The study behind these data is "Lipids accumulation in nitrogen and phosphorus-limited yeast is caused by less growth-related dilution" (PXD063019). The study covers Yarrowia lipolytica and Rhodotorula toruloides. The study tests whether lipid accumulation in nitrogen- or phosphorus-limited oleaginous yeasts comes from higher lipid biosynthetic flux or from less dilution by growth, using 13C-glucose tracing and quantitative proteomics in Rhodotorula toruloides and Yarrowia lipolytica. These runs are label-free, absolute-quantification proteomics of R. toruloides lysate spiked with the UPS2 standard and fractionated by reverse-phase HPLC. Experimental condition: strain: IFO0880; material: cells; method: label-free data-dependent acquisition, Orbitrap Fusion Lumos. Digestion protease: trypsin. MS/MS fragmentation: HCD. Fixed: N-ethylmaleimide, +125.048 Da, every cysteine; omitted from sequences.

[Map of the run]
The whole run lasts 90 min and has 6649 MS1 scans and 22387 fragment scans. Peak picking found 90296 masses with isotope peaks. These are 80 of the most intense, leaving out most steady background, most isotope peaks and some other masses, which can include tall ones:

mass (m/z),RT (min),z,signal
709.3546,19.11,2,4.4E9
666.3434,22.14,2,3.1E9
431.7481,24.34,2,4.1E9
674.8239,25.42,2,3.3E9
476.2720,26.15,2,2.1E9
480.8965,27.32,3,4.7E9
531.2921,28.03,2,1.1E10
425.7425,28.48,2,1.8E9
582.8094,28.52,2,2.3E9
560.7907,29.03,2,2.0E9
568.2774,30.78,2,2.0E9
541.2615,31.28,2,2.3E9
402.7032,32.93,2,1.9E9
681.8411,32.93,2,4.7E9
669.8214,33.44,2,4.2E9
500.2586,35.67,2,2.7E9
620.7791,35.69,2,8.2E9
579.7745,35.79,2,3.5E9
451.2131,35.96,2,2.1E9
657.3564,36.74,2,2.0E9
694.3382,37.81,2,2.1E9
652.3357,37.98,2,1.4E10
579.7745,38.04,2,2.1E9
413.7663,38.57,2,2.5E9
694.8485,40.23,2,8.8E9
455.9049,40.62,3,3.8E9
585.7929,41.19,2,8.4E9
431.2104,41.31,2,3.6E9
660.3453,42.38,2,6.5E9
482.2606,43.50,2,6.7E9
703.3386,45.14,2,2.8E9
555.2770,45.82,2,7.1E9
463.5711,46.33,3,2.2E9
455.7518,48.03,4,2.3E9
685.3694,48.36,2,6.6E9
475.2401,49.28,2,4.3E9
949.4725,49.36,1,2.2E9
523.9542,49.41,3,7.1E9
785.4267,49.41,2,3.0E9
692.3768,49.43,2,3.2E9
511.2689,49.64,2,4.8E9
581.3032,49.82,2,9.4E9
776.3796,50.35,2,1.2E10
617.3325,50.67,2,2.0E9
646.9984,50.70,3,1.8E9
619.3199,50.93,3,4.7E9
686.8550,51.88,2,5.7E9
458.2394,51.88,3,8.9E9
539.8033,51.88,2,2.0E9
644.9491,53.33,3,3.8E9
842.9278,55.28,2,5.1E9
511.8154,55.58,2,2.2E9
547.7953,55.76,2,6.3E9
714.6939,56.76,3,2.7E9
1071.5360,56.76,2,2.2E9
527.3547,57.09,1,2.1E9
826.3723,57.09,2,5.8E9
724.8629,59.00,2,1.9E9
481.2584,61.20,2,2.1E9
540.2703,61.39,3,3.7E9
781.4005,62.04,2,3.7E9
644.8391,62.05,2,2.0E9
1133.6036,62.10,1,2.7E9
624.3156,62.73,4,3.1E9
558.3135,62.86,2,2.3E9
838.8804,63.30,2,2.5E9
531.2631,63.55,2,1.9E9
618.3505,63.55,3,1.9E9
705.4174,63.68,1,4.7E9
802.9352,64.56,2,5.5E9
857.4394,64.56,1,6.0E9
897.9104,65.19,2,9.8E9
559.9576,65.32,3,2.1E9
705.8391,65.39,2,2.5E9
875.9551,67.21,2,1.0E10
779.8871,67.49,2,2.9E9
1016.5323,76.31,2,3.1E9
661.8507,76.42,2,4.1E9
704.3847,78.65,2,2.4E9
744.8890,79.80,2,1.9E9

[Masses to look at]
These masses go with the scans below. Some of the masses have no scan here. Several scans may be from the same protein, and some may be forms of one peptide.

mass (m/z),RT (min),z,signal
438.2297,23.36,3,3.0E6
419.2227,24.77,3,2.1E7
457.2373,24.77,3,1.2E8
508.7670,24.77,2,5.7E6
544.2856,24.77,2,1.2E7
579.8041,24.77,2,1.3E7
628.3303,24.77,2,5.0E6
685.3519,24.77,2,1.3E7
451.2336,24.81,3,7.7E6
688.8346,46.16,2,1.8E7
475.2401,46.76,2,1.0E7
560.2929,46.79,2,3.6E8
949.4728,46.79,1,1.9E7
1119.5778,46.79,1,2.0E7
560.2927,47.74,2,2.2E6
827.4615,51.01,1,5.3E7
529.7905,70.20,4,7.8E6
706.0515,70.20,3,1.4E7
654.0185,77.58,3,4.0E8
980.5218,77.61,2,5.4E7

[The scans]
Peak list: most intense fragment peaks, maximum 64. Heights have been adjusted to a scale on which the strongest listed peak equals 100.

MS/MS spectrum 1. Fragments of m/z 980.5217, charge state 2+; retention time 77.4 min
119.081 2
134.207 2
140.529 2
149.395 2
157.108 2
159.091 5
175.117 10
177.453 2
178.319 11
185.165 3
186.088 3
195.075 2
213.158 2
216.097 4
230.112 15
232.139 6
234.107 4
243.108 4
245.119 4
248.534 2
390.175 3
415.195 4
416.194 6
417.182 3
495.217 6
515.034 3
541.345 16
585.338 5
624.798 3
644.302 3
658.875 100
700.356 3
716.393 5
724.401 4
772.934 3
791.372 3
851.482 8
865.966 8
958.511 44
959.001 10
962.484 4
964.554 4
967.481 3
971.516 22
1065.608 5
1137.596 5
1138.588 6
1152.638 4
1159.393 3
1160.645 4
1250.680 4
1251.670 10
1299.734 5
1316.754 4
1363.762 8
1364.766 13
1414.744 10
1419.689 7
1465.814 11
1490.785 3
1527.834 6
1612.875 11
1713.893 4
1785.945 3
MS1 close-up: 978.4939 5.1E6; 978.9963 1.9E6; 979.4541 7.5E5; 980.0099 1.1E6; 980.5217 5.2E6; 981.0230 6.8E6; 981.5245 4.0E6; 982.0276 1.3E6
Assignments: 175.12 (y1 +R), 232.14 (y2 +G), 541.35 (y5 +PLV), 585.34 (y11++), 1316.75 (y12 +F), 658.88 (y12++), 716.39 (y13++ +D), 772.93 (y14++ +L), 865.97 (y15++ +W), 230.11 (b2 +TQ), 416.19 (b3 +W), 644.30 (b5 +LD), 791.37 (b6 +F), 1419.69 (b12), 1785.95 (b16), 157.11 (y1-H2O), 851.48 (y8-NH3), 964.55 (y9-NH3), 1065.61 (y10-NH3), 1152.64 (y11-NH3), 1299.73 (y12-NH3), 1414.74 (y13-NH3), 1527.83 (y14-NH3), 1713.89 (y15-NH3), 971.52 (precursor-H2O++), 185.17 (int LV-CO), 213.16 (int LV), 415.20 (int WLD), 159.09 (imm(W))
Top candidate: TQWLDFSTLGNRPLVGR, confident
From: Xanthine phosphoribosyltransferase 1 (AAT19DRAFT_12445, A0A2T0AG99)

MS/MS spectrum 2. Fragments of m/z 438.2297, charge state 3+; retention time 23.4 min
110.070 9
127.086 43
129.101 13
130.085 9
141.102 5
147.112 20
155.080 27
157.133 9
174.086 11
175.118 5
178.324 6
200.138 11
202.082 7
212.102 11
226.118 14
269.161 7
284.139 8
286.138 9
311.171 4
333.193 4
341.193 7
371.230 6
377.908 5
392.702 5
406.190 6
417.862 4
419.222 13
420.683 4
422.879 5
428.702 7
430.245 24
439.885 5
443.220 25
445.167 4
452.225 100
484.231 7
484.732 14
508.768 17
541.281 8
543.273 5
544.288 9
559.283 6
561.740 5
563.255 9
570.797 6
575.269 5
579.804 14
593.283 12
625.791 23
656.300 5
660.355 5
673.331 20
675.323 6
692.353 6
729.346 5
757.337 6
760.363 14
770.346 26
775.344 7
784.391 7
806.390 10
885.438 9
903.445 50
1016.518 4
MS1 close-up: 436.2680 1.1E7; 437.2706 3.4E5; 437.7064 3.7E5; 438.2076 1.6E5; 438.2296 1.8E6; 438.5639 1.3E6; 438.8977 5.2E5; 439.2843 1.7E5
Assignments: 147.11 (y1 +K), 341.19 (y3 +GH), 593.28 (y5 +HD), 692.35 (y6 +V), 806.39 (y7 +N), 903.45 (y8 +P), 452.23 (y8++), 1016.52 (y9 +L), 508.77 (y9++), 544.29 (y10++ +A), 579.80 (y11++ +A), 419.22 (y12+++ +P), 155.08 (b2 +GP), 226.12 (b3 +A), 129.10 (y1-H2O), 130.09 (y1-NH3), 575.27 (y5-H2O), 675.32 (y6-NH3), 885.44 (y8-H2O), 443.22 (y8-H2O++), 570.80 (y11-H2O++), 127.09 (a2), 212.10 (int PN), 311.17 (int PNV), 563.26 (int PNVHD), 110.07 (imm(H))
Top candidate: GPAALPNVHDGHK, confident
From: Xanthine phosphoribosyltransferase 1 (AAT19DRAFT_12445, A0A2T0AG99)

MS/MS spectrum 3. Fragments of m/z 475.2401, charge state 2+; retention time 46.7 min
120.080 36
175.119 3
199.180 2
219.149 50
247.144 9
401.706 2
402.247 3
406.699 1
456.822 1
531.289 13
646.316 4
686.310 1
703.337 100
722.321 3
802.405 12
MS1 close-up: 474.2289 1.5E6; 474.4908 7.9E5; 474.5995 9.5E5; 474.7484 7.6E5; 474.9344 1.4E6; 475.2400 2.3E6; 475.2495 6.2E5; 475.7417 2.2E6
Assignments: 175.12 (y1 +R), 402.25 (y3 +QV), 531.29 (y4 +E), 646.32 (y5 +D), 703.34 (y6 +G), 802.41 (y7 +V), 401.71 (y7++), 247.14 (b2 +FV), 686.31 (y6-NH3), 219.15 (a2), 120.08 (imm(F))
Top candidate: FVGDEQVR, confident
From: Putative ribosomal protein L6 (FGENESH: predicted gene_13.170, A0A0K3CLE7)

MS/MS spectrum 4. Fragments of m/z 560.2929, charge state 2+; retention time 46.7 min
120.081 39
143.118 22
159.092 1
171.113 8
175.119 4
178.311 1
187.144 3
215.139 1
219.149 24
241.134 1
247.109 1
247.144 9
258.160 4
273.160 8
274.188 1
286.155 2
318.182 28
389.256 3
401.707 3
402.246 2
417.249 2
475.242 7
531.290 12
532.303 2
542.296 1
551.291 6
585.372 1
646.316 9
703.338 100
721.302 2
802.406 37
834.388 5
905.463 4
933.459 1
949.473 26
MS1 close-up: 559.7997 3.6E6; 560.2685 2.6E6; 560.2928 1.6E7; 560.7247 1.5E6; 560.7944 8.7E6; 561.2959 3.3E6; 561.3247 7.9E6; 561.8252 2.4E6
Compared with scan 3, this peptide measures about 170.11 Da heavier. The two peak together, so the shorter may have broken off the longer in the ion source. Shared peaks include scan 3's y1, y3, y4, y5, y6, y7 and y7++. Shifted by that mass: that scan's b2 to 417.25 (b4 here).
Assignments: 175.12 (y1 +R), 274.19 (y2 +V), 402.25 (y3 +Q), 531.29 (y4 +E), 646.32 (y5 +D), 703.34 (y6 +G), 802.41 (y7 +V), 401.71 (y7++), 949.47 (y8 +F), 475.24 (y8++), 171.11 (b2 +GI), 318.18 (b3 +F), 417.25 (b4 +V), 143.12 (a2), 389.26 (a4), 551.29 (precursor-H2O++), 219.15 (int FV-CO), 247.14 (int FV), 120.08 (imm(F))
Top candidate: GIFVGDEQVR, confident
From: Putative ribosomal protein L6 (FGENESH: predicted gene_13.170, A0A0K3CLE7)

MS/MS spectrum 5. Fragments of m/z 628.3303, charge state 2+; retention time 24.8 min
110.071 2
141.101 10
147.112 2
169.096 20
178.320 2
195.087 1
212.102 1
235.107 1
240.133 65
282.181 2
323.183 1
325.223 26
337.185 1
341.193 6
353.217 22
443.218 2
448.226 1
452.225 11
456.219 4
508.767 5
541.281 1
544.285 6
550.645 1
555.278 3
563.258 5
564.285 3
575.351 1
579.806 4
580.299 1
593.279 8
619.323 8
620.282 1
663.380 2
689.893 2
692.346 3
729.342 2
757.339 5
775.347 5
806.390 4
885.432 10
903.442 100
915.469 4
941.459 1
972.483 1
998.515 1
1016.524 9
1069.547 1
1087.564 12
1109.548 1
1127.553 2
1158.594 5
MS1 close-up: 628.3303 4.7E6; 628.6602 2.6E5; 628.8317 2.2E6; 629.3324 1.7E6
Relative to scan 2, this peptide measures about 57.02 Da lighter. Shared peaks include scan 2's y6, y7, y8, y8++, y9, y9++, y10++ and y11++. Moved by the same mass: that scan's b3 to 169.10 (b2 here).
Assignments: 147.11 (y1 +K), 341.19 (y3 +GH), 456.22 (y4 +D), 593.28 (y5 +H), 692.35 (y6 +V), 806.39 (y7 +N), 903.44 (y8 +P), 452.23 (y8++), 1016.52 (y9 +L), 508.77 (y9++), 1087.56 (y10 +A), 544.29 (y10++), 1158.59 (y11 +A), 579.81 (y11++), 169.10 (b2 +PA), 240.13 (b3 +A), 353.22 (b4 +L), 663.38 (b7 +PNV), 915.47 (b9 +HD), 972.48 (b10 +G), 1109.55 (b11 +H), 555.28 (b11++), 323.18 (y3-H2O), 885.43 (y8-H2O), 443.22 (y8-H2O++), 998.52 (y9-H2O), 1069.55 (y10-H2O), 141.10 (a2), 325.22 (a4), 619.32 (precursor-H2O++), 195.09 (int GH), 212.10 (int PN), 282.18 (int ALP), 563.26 (int PNVHD), 620.28 (int PNVHDG), 110.07 (imm(H))
Top candidate: PAALPNVHDGHK, confident
From: Xanthine phosphoribosyltransferase 1 (AAT19DRAFT_12445, A0A2T0AG99)

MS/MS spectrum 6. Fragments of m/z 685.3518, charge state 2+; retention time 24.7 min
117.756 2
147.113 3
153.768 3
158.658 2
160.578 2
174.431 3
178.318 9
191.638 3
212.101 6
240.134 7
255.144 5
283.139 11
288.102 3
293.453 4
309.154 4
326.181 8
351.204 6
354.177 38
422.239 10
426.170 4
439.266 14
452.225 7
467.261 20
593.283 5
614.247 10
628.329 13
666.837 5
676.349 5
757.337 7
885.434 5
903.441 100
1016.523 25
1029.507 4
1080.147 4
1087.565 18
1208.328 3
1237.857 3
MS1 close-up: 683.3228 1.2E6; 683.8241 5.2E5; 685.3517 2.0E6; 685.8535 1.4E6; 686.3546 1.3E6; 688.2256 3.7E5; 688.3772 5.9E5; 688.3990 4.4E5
Relative to scan 2, this peptide measures about 57.02 Da heavier. The peaks in common include scan 2's y1, y5, y8, y8++ and y9. Moved by the same mass: that scan's b2 to 212.10 (b3 here), b3 to 283.14 (b4 here).
Assignments: 147.11 (y1 +K), 593.28 (y5), 903.44 (y8 +PNV), 452.23 (y8++), 1016.52 (y9 +L), 1087.57 (y10 +A), 628.33 (y12++ +PA), 212.10 (b3 +GGP), 283.14 (b4 +A), 354.18 (b5 +A), 467.26 (b6 +L), 1029.51 (b11), 885.43 (y8-H2O), 255.14 (a4), 326.18 (a5), 439.27 (a6), 676.35 (precursor-H2O++), 240.13 (int PAA)
Top candidate: GGPAALPNVHDGHK, confident
From: Xanthine phosphoribosyltransferase 1 (AAT19DRAFT_12445, A0A2T0AG99)

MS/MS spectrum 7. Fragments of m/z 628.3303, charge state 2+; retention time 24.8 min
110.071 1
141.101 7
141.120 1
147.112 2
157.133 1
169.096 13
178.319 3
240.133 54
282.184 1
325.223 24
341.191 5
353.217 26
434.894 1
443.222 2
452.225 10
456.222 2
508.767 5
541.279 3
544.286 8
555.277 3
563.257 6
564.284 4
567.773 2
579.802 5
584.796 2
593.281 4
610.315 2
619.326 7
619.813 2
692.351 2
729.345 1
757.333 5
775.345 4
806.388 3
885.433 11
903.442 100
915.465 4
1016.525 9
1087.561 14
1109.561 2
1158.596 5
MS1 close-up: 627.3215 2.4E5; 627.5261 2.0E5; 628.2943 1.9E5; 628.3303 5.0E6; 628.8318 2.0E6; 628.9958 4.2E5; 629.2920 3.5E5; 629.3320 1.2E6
The same precursor as scan 5 and at about the same time. Recurring here: that scan's y8, y8++, y9, y9++, y10, y10++, y11 and y11++.
Assignments: 147.11 (y1 +K), 341.19 (y3 +GH), 456.22 (y4 +D), 593.28 (y5 +H), 692.35 (y6 +V), 806.39 (y7 +N), 903.44 (y8 +P), 452.23 (y8++), 1016.53 (y9 +L), 508.77 (y9++), 1087.56 (y10 +A), 544.29 (y10++), 1158.60 (y11 +A), 579.80 (y11++), 169.10 (b2 +PA), 240.13 (b3 +A), 353.22 (b4 +L), 915.47 (b9), 555.28 (b11++ +GH), 885.43 (y8-H2O), 443.22 (y8-H2O++), 141.10 (a2), 325.22 (a4), 619.33 (precursor-H2O++), 619.81 (precursor-NH3++), 563.26 (int PNVHD), 110.07 (imm(H))
Top candidate: PAALPNVHDGHK, confident
From: Xanthine phosphoribosyltransferase 1 (AAT19DRAFT_12445, A0A2T0AG99)

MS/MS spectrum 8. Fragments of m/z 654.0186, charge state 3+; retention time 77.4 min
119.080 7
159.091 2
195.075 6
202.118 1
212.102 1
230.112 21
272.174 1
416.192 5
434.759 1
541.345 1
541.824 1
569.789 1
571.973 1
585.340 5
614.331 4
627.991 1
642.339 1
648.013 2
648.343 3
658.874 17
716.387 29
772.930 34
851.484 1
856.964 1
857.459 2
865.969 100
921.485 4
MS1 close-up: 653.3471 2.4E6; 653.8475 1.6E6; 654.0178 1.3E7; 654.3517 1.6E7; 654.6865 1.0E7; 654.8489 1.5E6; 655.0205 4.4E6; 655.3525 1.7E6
The same neutral mass as scan 1, at another charge and at about the same time. Recurring here: scan 1's b2, b3, y5, y11++, y12++, y13++, y14++ and y15++.
Assignments: 541.35 (y5), 434.76 (y8++ +GNR), 541.82 (y10++ +TL), 585.34 (y11++ +S), 658.87 (y12++ +F), 716.39 (y13++ +D), 772.93 (y14++ +L), 865.97 (y15++ +W), 230.11 (b2 +TQ), 416.19 (b3 +W), 851.48 (y8-NH3), 856.96 (y15-H2O++), 857.46 (y15-NH3++), 921.49 (y16-NH3++), 212.10 (b2-H2O), 202.12 (a2), 648.01 (precursor-H2O+++), 648.34 (precursor-NH3+++), 159.09 (imm(W))
Top candidate: TQWLDFSTLGNRPLVGR, confident
From: Xanthine phosphoribosyltransferase 1 (AAT19DRAFT_12445, A0A2T0AG99)

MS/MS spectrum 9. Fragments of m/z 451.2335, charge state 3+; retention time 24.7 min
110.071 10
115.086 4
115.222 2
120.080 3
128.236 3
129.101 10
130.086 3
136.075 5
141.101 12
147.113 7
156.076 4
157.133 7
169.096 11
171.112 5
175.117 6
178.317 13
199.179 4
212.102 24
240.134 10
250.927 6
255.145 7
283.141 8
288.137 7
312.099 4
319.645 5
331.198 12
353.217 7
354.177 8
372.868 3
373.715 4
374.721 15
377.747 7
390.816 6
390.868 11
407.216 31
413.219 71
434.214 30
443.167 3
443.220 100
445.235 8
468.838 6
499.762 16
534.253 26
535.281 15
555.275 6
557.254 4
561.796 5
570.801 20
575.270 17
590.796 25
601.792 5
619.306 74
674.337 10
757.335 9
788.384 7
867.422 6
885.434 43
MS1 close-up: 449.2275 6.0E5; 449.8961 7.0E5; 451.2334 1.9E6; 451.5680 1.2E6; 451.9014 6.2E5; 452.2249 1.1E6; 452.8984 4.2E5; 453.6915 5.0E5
Compared with scan 6, this peptide measures about 18.01 Da lighter. Recurring here: that scan's b3, b4, b5 and y1. Moved by the same mass, divided by the ion's charge: that scan's y5 to 575.27, y8 to 885.43, y8++ to 443.22.
Assignments: 147.11 (y1 +K), 575.27 (y5), 288.14 (y5++), 674.34 (y6 +V), 788.38 (y7 +N), 885.43 (y8 +P), 443.22 (y8++), 499.76 (y9++ +L), 535.28 (y10++ +A), 570.80 (y11++ +A), 413.22 (y12+++ +P), 212.10 (b3 +GGP), 283.14 (b4 +A), 354.18 (b5 +A), 129.10 (y1-H2O), 130.09 (y1-NH3), 557.25 (y5-H2O), 867.42 (y8-H2O), 434.21 (y8-H2O++), 561.80 (y11-H2O++), 255.15 (a4), 445.24 (precursor-H2O+++), 141.10 (int PA-CO), 169.10 (int PA), 240.13 (int PAA), 353.22 (int PAAL), 110.07 (imm(H))
Top candidate: GGPAALPNVHD(-h2o)GHK, probable
From: Xanthine phosphoribosyltransferase 1 (AAT19DRAFT_12445, A0A2T0AG99)

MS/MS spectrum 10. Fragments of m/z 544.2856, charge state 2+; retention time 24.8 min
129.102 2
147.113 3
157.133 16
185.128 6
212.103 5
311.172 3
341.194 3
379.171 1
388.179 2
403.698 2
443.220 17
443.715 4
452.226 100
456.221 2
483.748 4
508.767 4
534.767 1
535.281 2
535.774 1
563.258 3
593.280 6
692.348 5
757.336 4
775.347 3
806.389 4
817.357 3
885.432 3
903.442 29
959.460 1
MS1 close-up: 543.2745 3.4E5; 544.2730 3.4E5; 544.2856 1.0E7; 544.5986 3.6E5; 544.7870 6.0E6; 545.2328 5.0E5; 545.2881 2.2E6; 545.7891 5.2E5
Against scan 5, the neutral mass is about 168.09 Da lighter. The two peak together, so the shorter may have broken off the longer in the ion source. Recurring here: that scan's y3, y4, y5, y6, y7, y8, y8++ and y9++. Shifted by that mass: scan 5's b4 to 185.13 (b2 here).
Assignments: 147.11 (y1 +K), 341.19 (y3 +GH), 456.22 (y4 +D), 593.28 (y5 +H), 692.35 (y6 +V), 806.39 (y7 +N), 403.70 (y7++), 903.44 (y8 +P), 452.23 (y8++), 508.77 (y9++ +L), 185.13 (b2 +AL), 129.10 (y1-H2O), 885.43 (y8-H2O), 443.22 (y8-H2O++), 443.72 (y8-NH3++), 157.13 (a2), 535.28 (precursor-H2O++), 535.77 (precursor-NH3++), 212.10 (int PN), 311.17 (int PNV), 563.26 (int PNVHD)
Top candidate: ALPNVHDGHK, confident
From: Xanthine phosphoribosyltransferase 1 (AAT19DRAFT_12445, A0A2T0AG99)

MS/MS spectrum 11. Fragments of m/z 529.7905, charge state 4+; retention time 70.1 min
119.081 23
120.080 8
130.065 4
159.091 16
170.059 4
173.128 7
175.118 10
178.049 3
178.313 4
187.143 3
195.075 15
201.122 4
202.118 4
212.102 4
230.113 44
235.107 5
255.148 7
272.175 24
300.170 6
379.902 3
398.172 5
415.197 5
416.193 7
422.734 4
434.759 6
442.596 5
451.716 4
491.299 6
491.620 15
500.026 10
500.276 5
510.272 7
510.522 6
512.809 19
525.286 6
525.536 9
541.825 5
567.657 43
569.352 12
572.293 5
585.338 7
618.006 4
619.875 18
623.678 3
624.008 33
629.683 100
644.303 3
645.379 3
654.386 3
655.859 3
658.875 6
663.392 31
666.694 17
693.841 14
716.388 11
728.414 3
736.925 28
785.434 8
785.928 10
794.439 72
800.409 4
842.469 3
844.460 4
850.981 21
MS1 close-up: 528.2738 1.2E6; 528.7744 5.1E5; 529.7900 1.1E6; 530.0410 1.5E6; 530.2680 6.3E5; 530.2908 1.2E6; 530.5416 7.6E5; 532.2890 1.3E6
Against scan 8, the neutral mass is about 156.10 Da heavier. The peaks in common include that scan's b2 and b3. Moved by the same mass, divided by the ion's charge: that scan's y8++ to 512.81 (y9++ here), y10++ to 619.88 (y11++ here), y11++ to 663.39 (y12++ here), y12++ to 736.93 (y13++ here), y13++ to 794.44 (y14++ here).
Assignments: 175.12 (y1 +R), 512.81 (y9++), 569.35 (y10++ +L), 379.90 (y10+++), 619.88 (y11++ +T), 663.39 (y12++ +S), 442.60 (y12+++), 736.93 (y13++ +F), 491.62 (y13+++), 794.44 (y14++ +D), 850.98 (y15++ +L), 567.66 (y15+++), 629.68 (y16+++ +W), 230.11 (b2 +TQ), 416.19 (b3 +W), 644.30 (b5 +LD), 654.39 (y12-H2O++), 728.41 (y13-NH3++), 785.43 (y14-H2O++), 785.93 (y14-NH3++), 842.47 (y15-NH3++), 212.10 (b2-H2O), 202.12 (a2), 525.29 (precursor-H2O++++), 525.54 (precursor-NH3++++), 235.11 (int FS), 272.18 (int WL-CO), 300.17 (int WL), 415.20 (int WLD), 120.08 (imm(F)), 159.09 (imm(W))
Top candidate: TQWLDFSTLGNRPLVGRR, confident
From: Xanthine phosphoribosyltransferase 1 (AAT19DRAFT_12445, A0A2T0AG99)

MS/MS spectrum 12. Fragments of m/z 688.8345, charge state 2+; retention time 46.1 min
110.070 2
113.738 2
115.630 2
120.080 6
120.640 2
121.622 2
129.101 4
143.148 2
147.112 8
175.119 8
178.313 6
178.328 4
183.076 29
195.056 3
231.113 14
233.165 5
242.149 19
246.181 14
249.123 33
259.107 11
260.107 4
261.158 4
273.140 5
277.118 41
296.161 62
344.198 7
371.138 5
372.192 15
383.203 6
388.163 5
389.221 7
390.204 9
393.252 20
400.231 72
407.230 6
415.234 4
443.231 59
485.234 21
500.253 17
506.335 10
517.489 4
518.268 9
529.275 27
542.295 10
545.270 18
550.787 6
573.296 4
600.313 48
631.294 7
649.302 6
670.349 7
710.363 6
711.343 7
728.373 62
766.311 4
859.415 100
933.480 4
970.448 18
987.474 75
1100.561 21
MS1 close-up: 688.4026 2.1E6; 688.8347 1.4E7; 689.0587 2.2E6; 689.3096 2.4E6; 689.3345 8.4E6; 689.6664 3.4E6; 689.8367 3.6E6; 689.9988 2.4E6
Assignments: 175.12 (y1 +R), 400.23 (y3 +PQ), 529.28 (y4 +E), 600.31 (y5 +A), 728.37 (y6 +Q), 859.42 (y7 +M), 987.47 (y8 +Q), 1100.56 (y9 +I), 550.79 (y9++), 277.12 (b2 +EF), 390.20 (b3 +I), 518.27 (b4 +Q), 649.30 (b5 +M), 383.20 (y3-NH3), 710.36 (y6-H2O), 711.34 (y6-NH3), 970.45 (y8-NH3), 485.23 (y8-H2O++), 259.11 (b2-H2O), 372.19 (b3-H2O), 500.25 (b4-H2O), 631.29 (b5-H2O), 249.12 (a2), 242.15 (int IQ), 260.11 (int QM), 389.22 (int FIQ), 120.08 (imm(F))
Top candidate: EFIQMQAEPQR, confident
From: BY PROTMAP: gi|647399608|emb|CDR44506.1| RHTO0S09e05138g1_1 [Rhodosporidium toruloides] (FGENESH: predicted gene_11.134, A0A0K3CM68)

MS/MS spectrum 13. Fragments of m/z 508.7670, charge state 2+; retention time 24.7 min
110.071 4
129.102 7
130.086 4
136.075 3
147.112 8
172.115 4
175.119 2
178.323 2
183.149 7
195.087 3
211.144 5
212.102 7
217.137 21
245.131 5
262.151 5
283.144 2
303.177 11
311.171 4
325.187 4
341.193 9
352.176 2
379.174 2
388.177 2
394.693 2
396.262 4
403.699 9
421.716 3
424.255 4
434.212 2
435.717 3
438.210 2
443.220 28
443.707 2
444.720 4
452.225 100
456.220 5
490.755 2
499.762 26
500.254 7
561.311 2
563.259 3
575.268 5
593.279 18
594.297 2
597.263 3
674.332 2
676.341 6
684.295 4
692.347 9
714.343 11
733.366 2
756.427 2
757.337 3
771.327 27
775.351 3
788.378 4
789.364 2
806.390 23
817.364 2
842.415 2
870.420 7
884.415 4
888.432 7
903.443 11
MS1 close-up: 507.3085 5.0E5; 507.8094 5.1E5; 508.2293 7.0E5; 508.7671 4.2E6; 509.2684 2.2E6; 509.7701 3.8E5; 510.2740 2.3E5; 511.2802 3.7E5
Relative to scan 10, the neutral mass is about 71.04 Da lighter. The two peak together, so the shorter may have broken off the longer in the ion source. Shared peaks include scan 10's y3, y4, y5, y6, y7, y7++, y8 and y8++.
Assignments: 147.11 (y1 +K), 341.19 (y3 +GH), 456.22 (y4 +D), 593.28 (y5 +H), 692.35 (y6 +V), 806.39 (y7 +N), 403.70 (y7++), 903.44 (y8 +P), 452.23 (y8++), 211.14 (b2 +LP), 325.19 (b3 +N), 424.26 (b4 +V), 561.31 (b5 +H), 676.34 (b6 +D), 733.37 (b7 +G), 870.42 (b8 +H), 435.72 (b8++), 129.10 (y1-H2O), 130.09 (y1-NH3), 438.21 (y4-H2O), 575.27 (y5-H2O), 674.33 (y6-H2O), 788.38 (y7-H2O), 789.36 (y7-NH3), 394.69 (y7-H2O++), 443.22 (y8-H2O++), 443.71 (y8-NH3++), 183.15 (a2), 396.26 (a4), 499.76 (precursor-H2O++), 500.25 (precursor-NH3++), 195.09 (int GH), 212.10 (int PN), 311.17 (int PNV), 563.26 (int PNVHD), 110.07 (imm(H))
Top candidate: LPNVHDGHK, confident
From: Xanthine phosphoribosyltransferase 1 (AAT19DRAFT_12445, A0A2T0AG99)

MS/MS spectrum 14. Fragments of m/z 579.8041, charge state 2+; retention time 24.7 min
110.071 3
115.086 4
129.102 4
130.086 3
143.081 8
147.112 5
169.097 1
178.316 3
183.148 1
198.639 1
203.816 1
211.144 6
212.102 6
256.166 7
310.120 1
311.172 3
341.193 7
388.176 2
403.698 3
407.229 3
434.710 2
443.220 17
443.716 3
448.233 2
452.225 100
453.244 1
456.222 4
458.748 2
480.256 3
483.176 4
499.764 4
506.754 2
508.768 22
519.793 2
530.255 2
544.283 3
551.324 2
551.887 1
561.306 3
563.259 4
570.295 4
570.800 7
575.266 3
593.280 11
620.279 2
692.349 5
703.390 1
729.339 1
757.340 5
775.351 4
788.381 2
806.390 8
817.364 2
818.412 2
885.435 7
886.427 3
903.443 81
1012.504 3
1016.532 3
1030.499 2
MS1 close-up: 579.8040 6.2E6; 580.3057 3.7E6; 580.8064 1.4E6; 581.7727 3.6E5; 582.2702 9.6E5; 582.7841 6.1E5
Relative to scan 10, this peptide measures about 71.04 Da heavier. The two peak together, so the shorter may have broken off the longer in the ion source. Shared peaks include that scan's y4, y5, y6, y7, y7++, y8, y8++ and y9++. Moved by the same mass: that scan's b2 to 256.17 (b3 here).
Assignments: 147.11 (y1 +K), 341.19 (y3 +GH), 456.22 (y4 +D), 593.28 (y5 +H), 692.35 (y6 +V), 806.39 (y7 +N), 403.70 (y7++), 903.44 (y8 +P), 452.23 (y8++), 1016.53 (y9 +L), 508.77 (y9++), 544.28 (y10++ +A), 143.08 (b2 +AA), 256.17 (b3 +L), 703.39 (b7), 818.41 (b8 +D), 1012.50 (b10 +GH), 506.75 (b10++), 129.10 (y1-H2O), 130.09 (y1-NH3), 575.27 (y5-H2O), 788.38 (y7-H2O), 885.44 (y8-H2O), 886.43 (y8-NH3), 443.22 (y8-H2O++), 443.72 (y8-NH3++), 499.76 (y9-H2O++), 115.09 (a2), 570.80 (precursor-H2O++), 183.15 (int LP-CO), 211.14 (int LP), 212.10 (int PN), 311.17 (int PNV), 448.23 (int PNVH), 563.26 (int PNVHD), 620.28 (int PNVHDG), 110.07 (imm(H))
Top candidate: AALPNVHDGHK, confident
From: Xanthine phosphoribosyltransferase 1 (AAT19DRAFT_12445, A0A2T0AG99)

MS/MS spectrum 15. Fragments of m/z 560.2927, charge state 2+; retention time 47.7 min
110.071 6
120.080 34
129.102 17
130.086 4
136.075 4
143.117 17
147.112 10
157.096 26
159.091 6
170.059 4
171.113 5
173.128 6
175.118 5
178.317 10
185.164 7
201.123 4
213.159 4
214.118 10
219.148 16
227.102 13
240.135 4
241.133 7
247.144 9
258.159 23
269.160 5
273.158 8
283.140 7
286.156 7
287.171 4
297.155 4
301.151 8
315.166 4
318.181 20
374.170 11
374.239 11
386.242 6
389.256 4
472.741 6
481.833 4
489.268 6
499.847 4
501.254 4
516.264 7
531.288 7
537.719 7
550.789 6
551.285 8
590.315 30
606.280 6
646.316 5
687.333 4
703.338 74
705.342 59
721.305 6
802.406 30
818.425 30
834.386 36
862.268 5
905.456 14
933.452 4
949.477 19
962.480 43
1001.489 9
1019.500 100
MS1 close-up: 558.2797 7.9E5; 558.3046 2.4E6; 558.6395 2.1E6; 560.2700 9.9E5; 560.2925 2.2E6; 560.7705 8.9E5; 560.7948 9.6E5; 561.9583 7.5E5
The same precursor as scan 4. The peaks in common include that scan's b2, b3, y1, y4, y5, y6, y7 and y8.
Assignments: 175.12 (y1 +R), 531.29 (y4 +EQV), 646.32 (y5 +D), 703.34 (y6 +G), 802.41 (y7 +V), 949.48 (y8 +F), 171.11 (b2 +GI), 318.18 (b3 +F), 143.12 (a2), 551.29 (precursor-H2O++), 120.08 (imm(F))
Top candidate: GIFVGDEQVR, confident
From: Putative ribosomal protein L6 (FGENESH: predicted gene_13.170, A0A0K3CLE7)

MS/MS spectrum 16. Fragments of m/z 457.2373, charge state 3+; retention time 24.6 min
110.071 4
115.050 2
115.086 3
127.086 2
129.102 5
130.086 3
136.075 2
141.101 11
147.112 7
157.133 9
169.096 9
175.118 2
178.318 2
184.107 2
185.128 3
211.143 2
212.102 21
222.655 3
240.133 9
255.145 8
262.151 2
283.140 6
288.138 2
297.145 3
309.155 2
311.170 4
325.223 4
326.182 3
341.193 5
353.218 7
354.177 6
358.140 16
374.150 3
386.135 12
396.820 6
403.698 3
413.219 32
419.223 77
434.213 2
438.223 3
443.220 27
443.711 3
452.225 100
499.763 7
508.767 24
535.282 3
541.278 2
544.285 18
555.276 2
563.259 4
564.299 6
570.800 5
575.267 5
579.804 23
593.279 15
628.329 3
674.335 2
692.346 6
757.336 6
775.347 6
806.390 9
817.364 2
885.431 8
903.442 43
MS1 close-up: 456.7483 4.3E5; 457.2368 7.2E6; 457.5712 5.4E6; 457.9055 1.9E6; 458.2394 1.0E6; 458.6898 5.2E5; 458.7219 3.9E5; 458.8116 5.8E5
Same neutral mass as scan 6, at another charge and at about the same time. Recurring here: scan 6's b3, b4, b5, y1, y5, y8, y8++ and y12++.
Assignments: 147.11 (y1 +K), 341.19 (y3 +GH), 593.28 (y5 +HD), 297.15 (y5++), 692.35 (y6 +V), 806.39 (y7 +N), 403.70 (y7++), 903.44 (y8 +P), 452.23 (y8++), 508.77 (y9++ +L), 544.29 (y10++ +A), 579.80 (y11++ +A), 628.33 (y12++ +P), 419.22 (y12+++), 115.05 (b2 +GG), 212.10 (b3 +P), 283.14 (b4 +A), 354.18 (b5 +A), 129.10 (y1-H2O), 130.09 (y1-NH3), 575.27 (y5-H2O), 288.14 (y5-H2O++), 674.34 (y6-H2O), 885.43 (y8-H2O), 443.22 (y8-H2O++), 443.71 (y8-NH3++), 499.76 (y9-H2O++), 535.28 (y10-H2O++), 570.80 (y11-H2O++), 184.11 (a3), 255.15 (a4), 326.18 (a5), 141.10 (int PA-CO), 157.13 (int AL-CO), 169.10 (int PA), 185.13 (int AL), 211.14 (int LP), 240.13 (int PAA), 311.17 (int PNV), 353.22 (int PAAL), 563.26 (int PNVHD), 110.07 (imm(H))
Top candidate: GGPAALPNVHDGHK, confident
From: Xanthine phosphoribosyltransferase 1 (AAT19DRAFT_12445, A0A2T0AG99)

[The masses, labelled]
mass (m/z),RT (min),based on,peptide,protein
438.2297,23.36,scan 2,GPAALPNVHDGHK,Xanthine phosphoribosyltransferase 1 (A0A2T0AG99)
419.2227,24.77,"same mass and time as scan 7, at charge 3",PAALPNVHDGHK,Xanthine phosphoribosyltransferase 1 (A0A2T0AG99)
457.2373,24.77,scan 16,GGPAALPNVHDGHK,Xanthine phosphoribosyltransferase 1 (A0A2T0AG99)
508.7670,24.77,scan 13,LPNVHDGHK,Xanthine phosphoribosyltransferase 1 (A0A2T0AG99)
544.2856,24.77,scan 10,ALPNVHDGHK,Xanthine phosphoribosyltransferase 1 (A0A2T0AG99)
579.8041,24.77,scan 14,AALPNVHDGHK,Xanthine phosphoribosyltransferase 1 (A0A2T0AG99)
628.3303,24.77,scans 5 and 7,PAALPNVHDGHK,Xanthine phosphoribosyltransferase 1 (A0A2T0AG99)
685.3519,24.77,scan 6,GGPAALPNVHDGHK,Xanthine phosphoribosyltransferase 1 (A0A2T0AG99)
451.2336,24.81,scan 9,GGPAALPNVHD(-h2o)GHK,Xanthine phosphoribosyltransferase 1 (A0A2T0AG99)
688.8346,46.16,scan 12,EFIQMQAEPQR,BY PROTMAP: gi|647399608|emb|CDR44506.1| RHTO0S09e05138g1_1 [Rhodosporidium toruloides] (A0A0K3CM68)
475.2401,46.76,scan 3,FVGDEQVR,Putative ribosomal protein L6 (A0A0K3CLE7)
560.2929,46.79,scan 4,GIFVGDEQVR,Putative ribosomal protein L6 (A0A0K3CLE7)
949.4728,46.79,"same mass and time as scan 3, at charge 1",FVGDEQVR,Putative ribosomal protein L6 (A0A0K3CLE7)
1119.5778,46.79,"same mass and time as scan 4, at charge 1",GIFVGDEQVR,Putative ribosomal protein L6 (A0A0K3CLE7)
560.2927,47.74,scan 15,GIFVGDEQVR,Putative ribosomal protein L6 (A0A0K3CLE7)
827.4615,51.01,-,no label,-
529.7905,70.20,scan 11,TQWLDFSTLGNRPLVGRR,Xanthine phosphoribosyltransferase 1 (A0A2T0AG99)
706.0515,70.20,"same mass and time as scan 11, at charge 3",TQWLDFSTLGNRPLVGRR,Xanthine phosphoribosyltransferase 1 (A0A2T0AG99)
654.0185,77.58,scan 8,TQWLDFSTLGNRPLVGR,Xanthine phosphoribosyltransferase 1 (A0A2T0AG99)
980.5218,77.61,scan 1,TQWLDFSTLGNRPLVGR,Xanthine phosphoribosyltransferase 1 (A0A2T0AG99)

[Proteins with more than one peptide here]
- Scans 1, 2, 5, 6, 7, 8, 9, 10, 11, 13, 14 and 16: 8 peptides of Xanthine phosphoribosyltransferase 1 (AAT19DRAFT_12445, A0A2T0AG99). These scans cover residues 2-15 and 108-125 of its 227 residues.
- Scans 3, 4 and 15: 2 peptides of Putative ribosomal protein L6 (FGENESH: predicted gene_13.170, A0A0K3CLE7). These scans cover residues 232-241 of its 248 residues.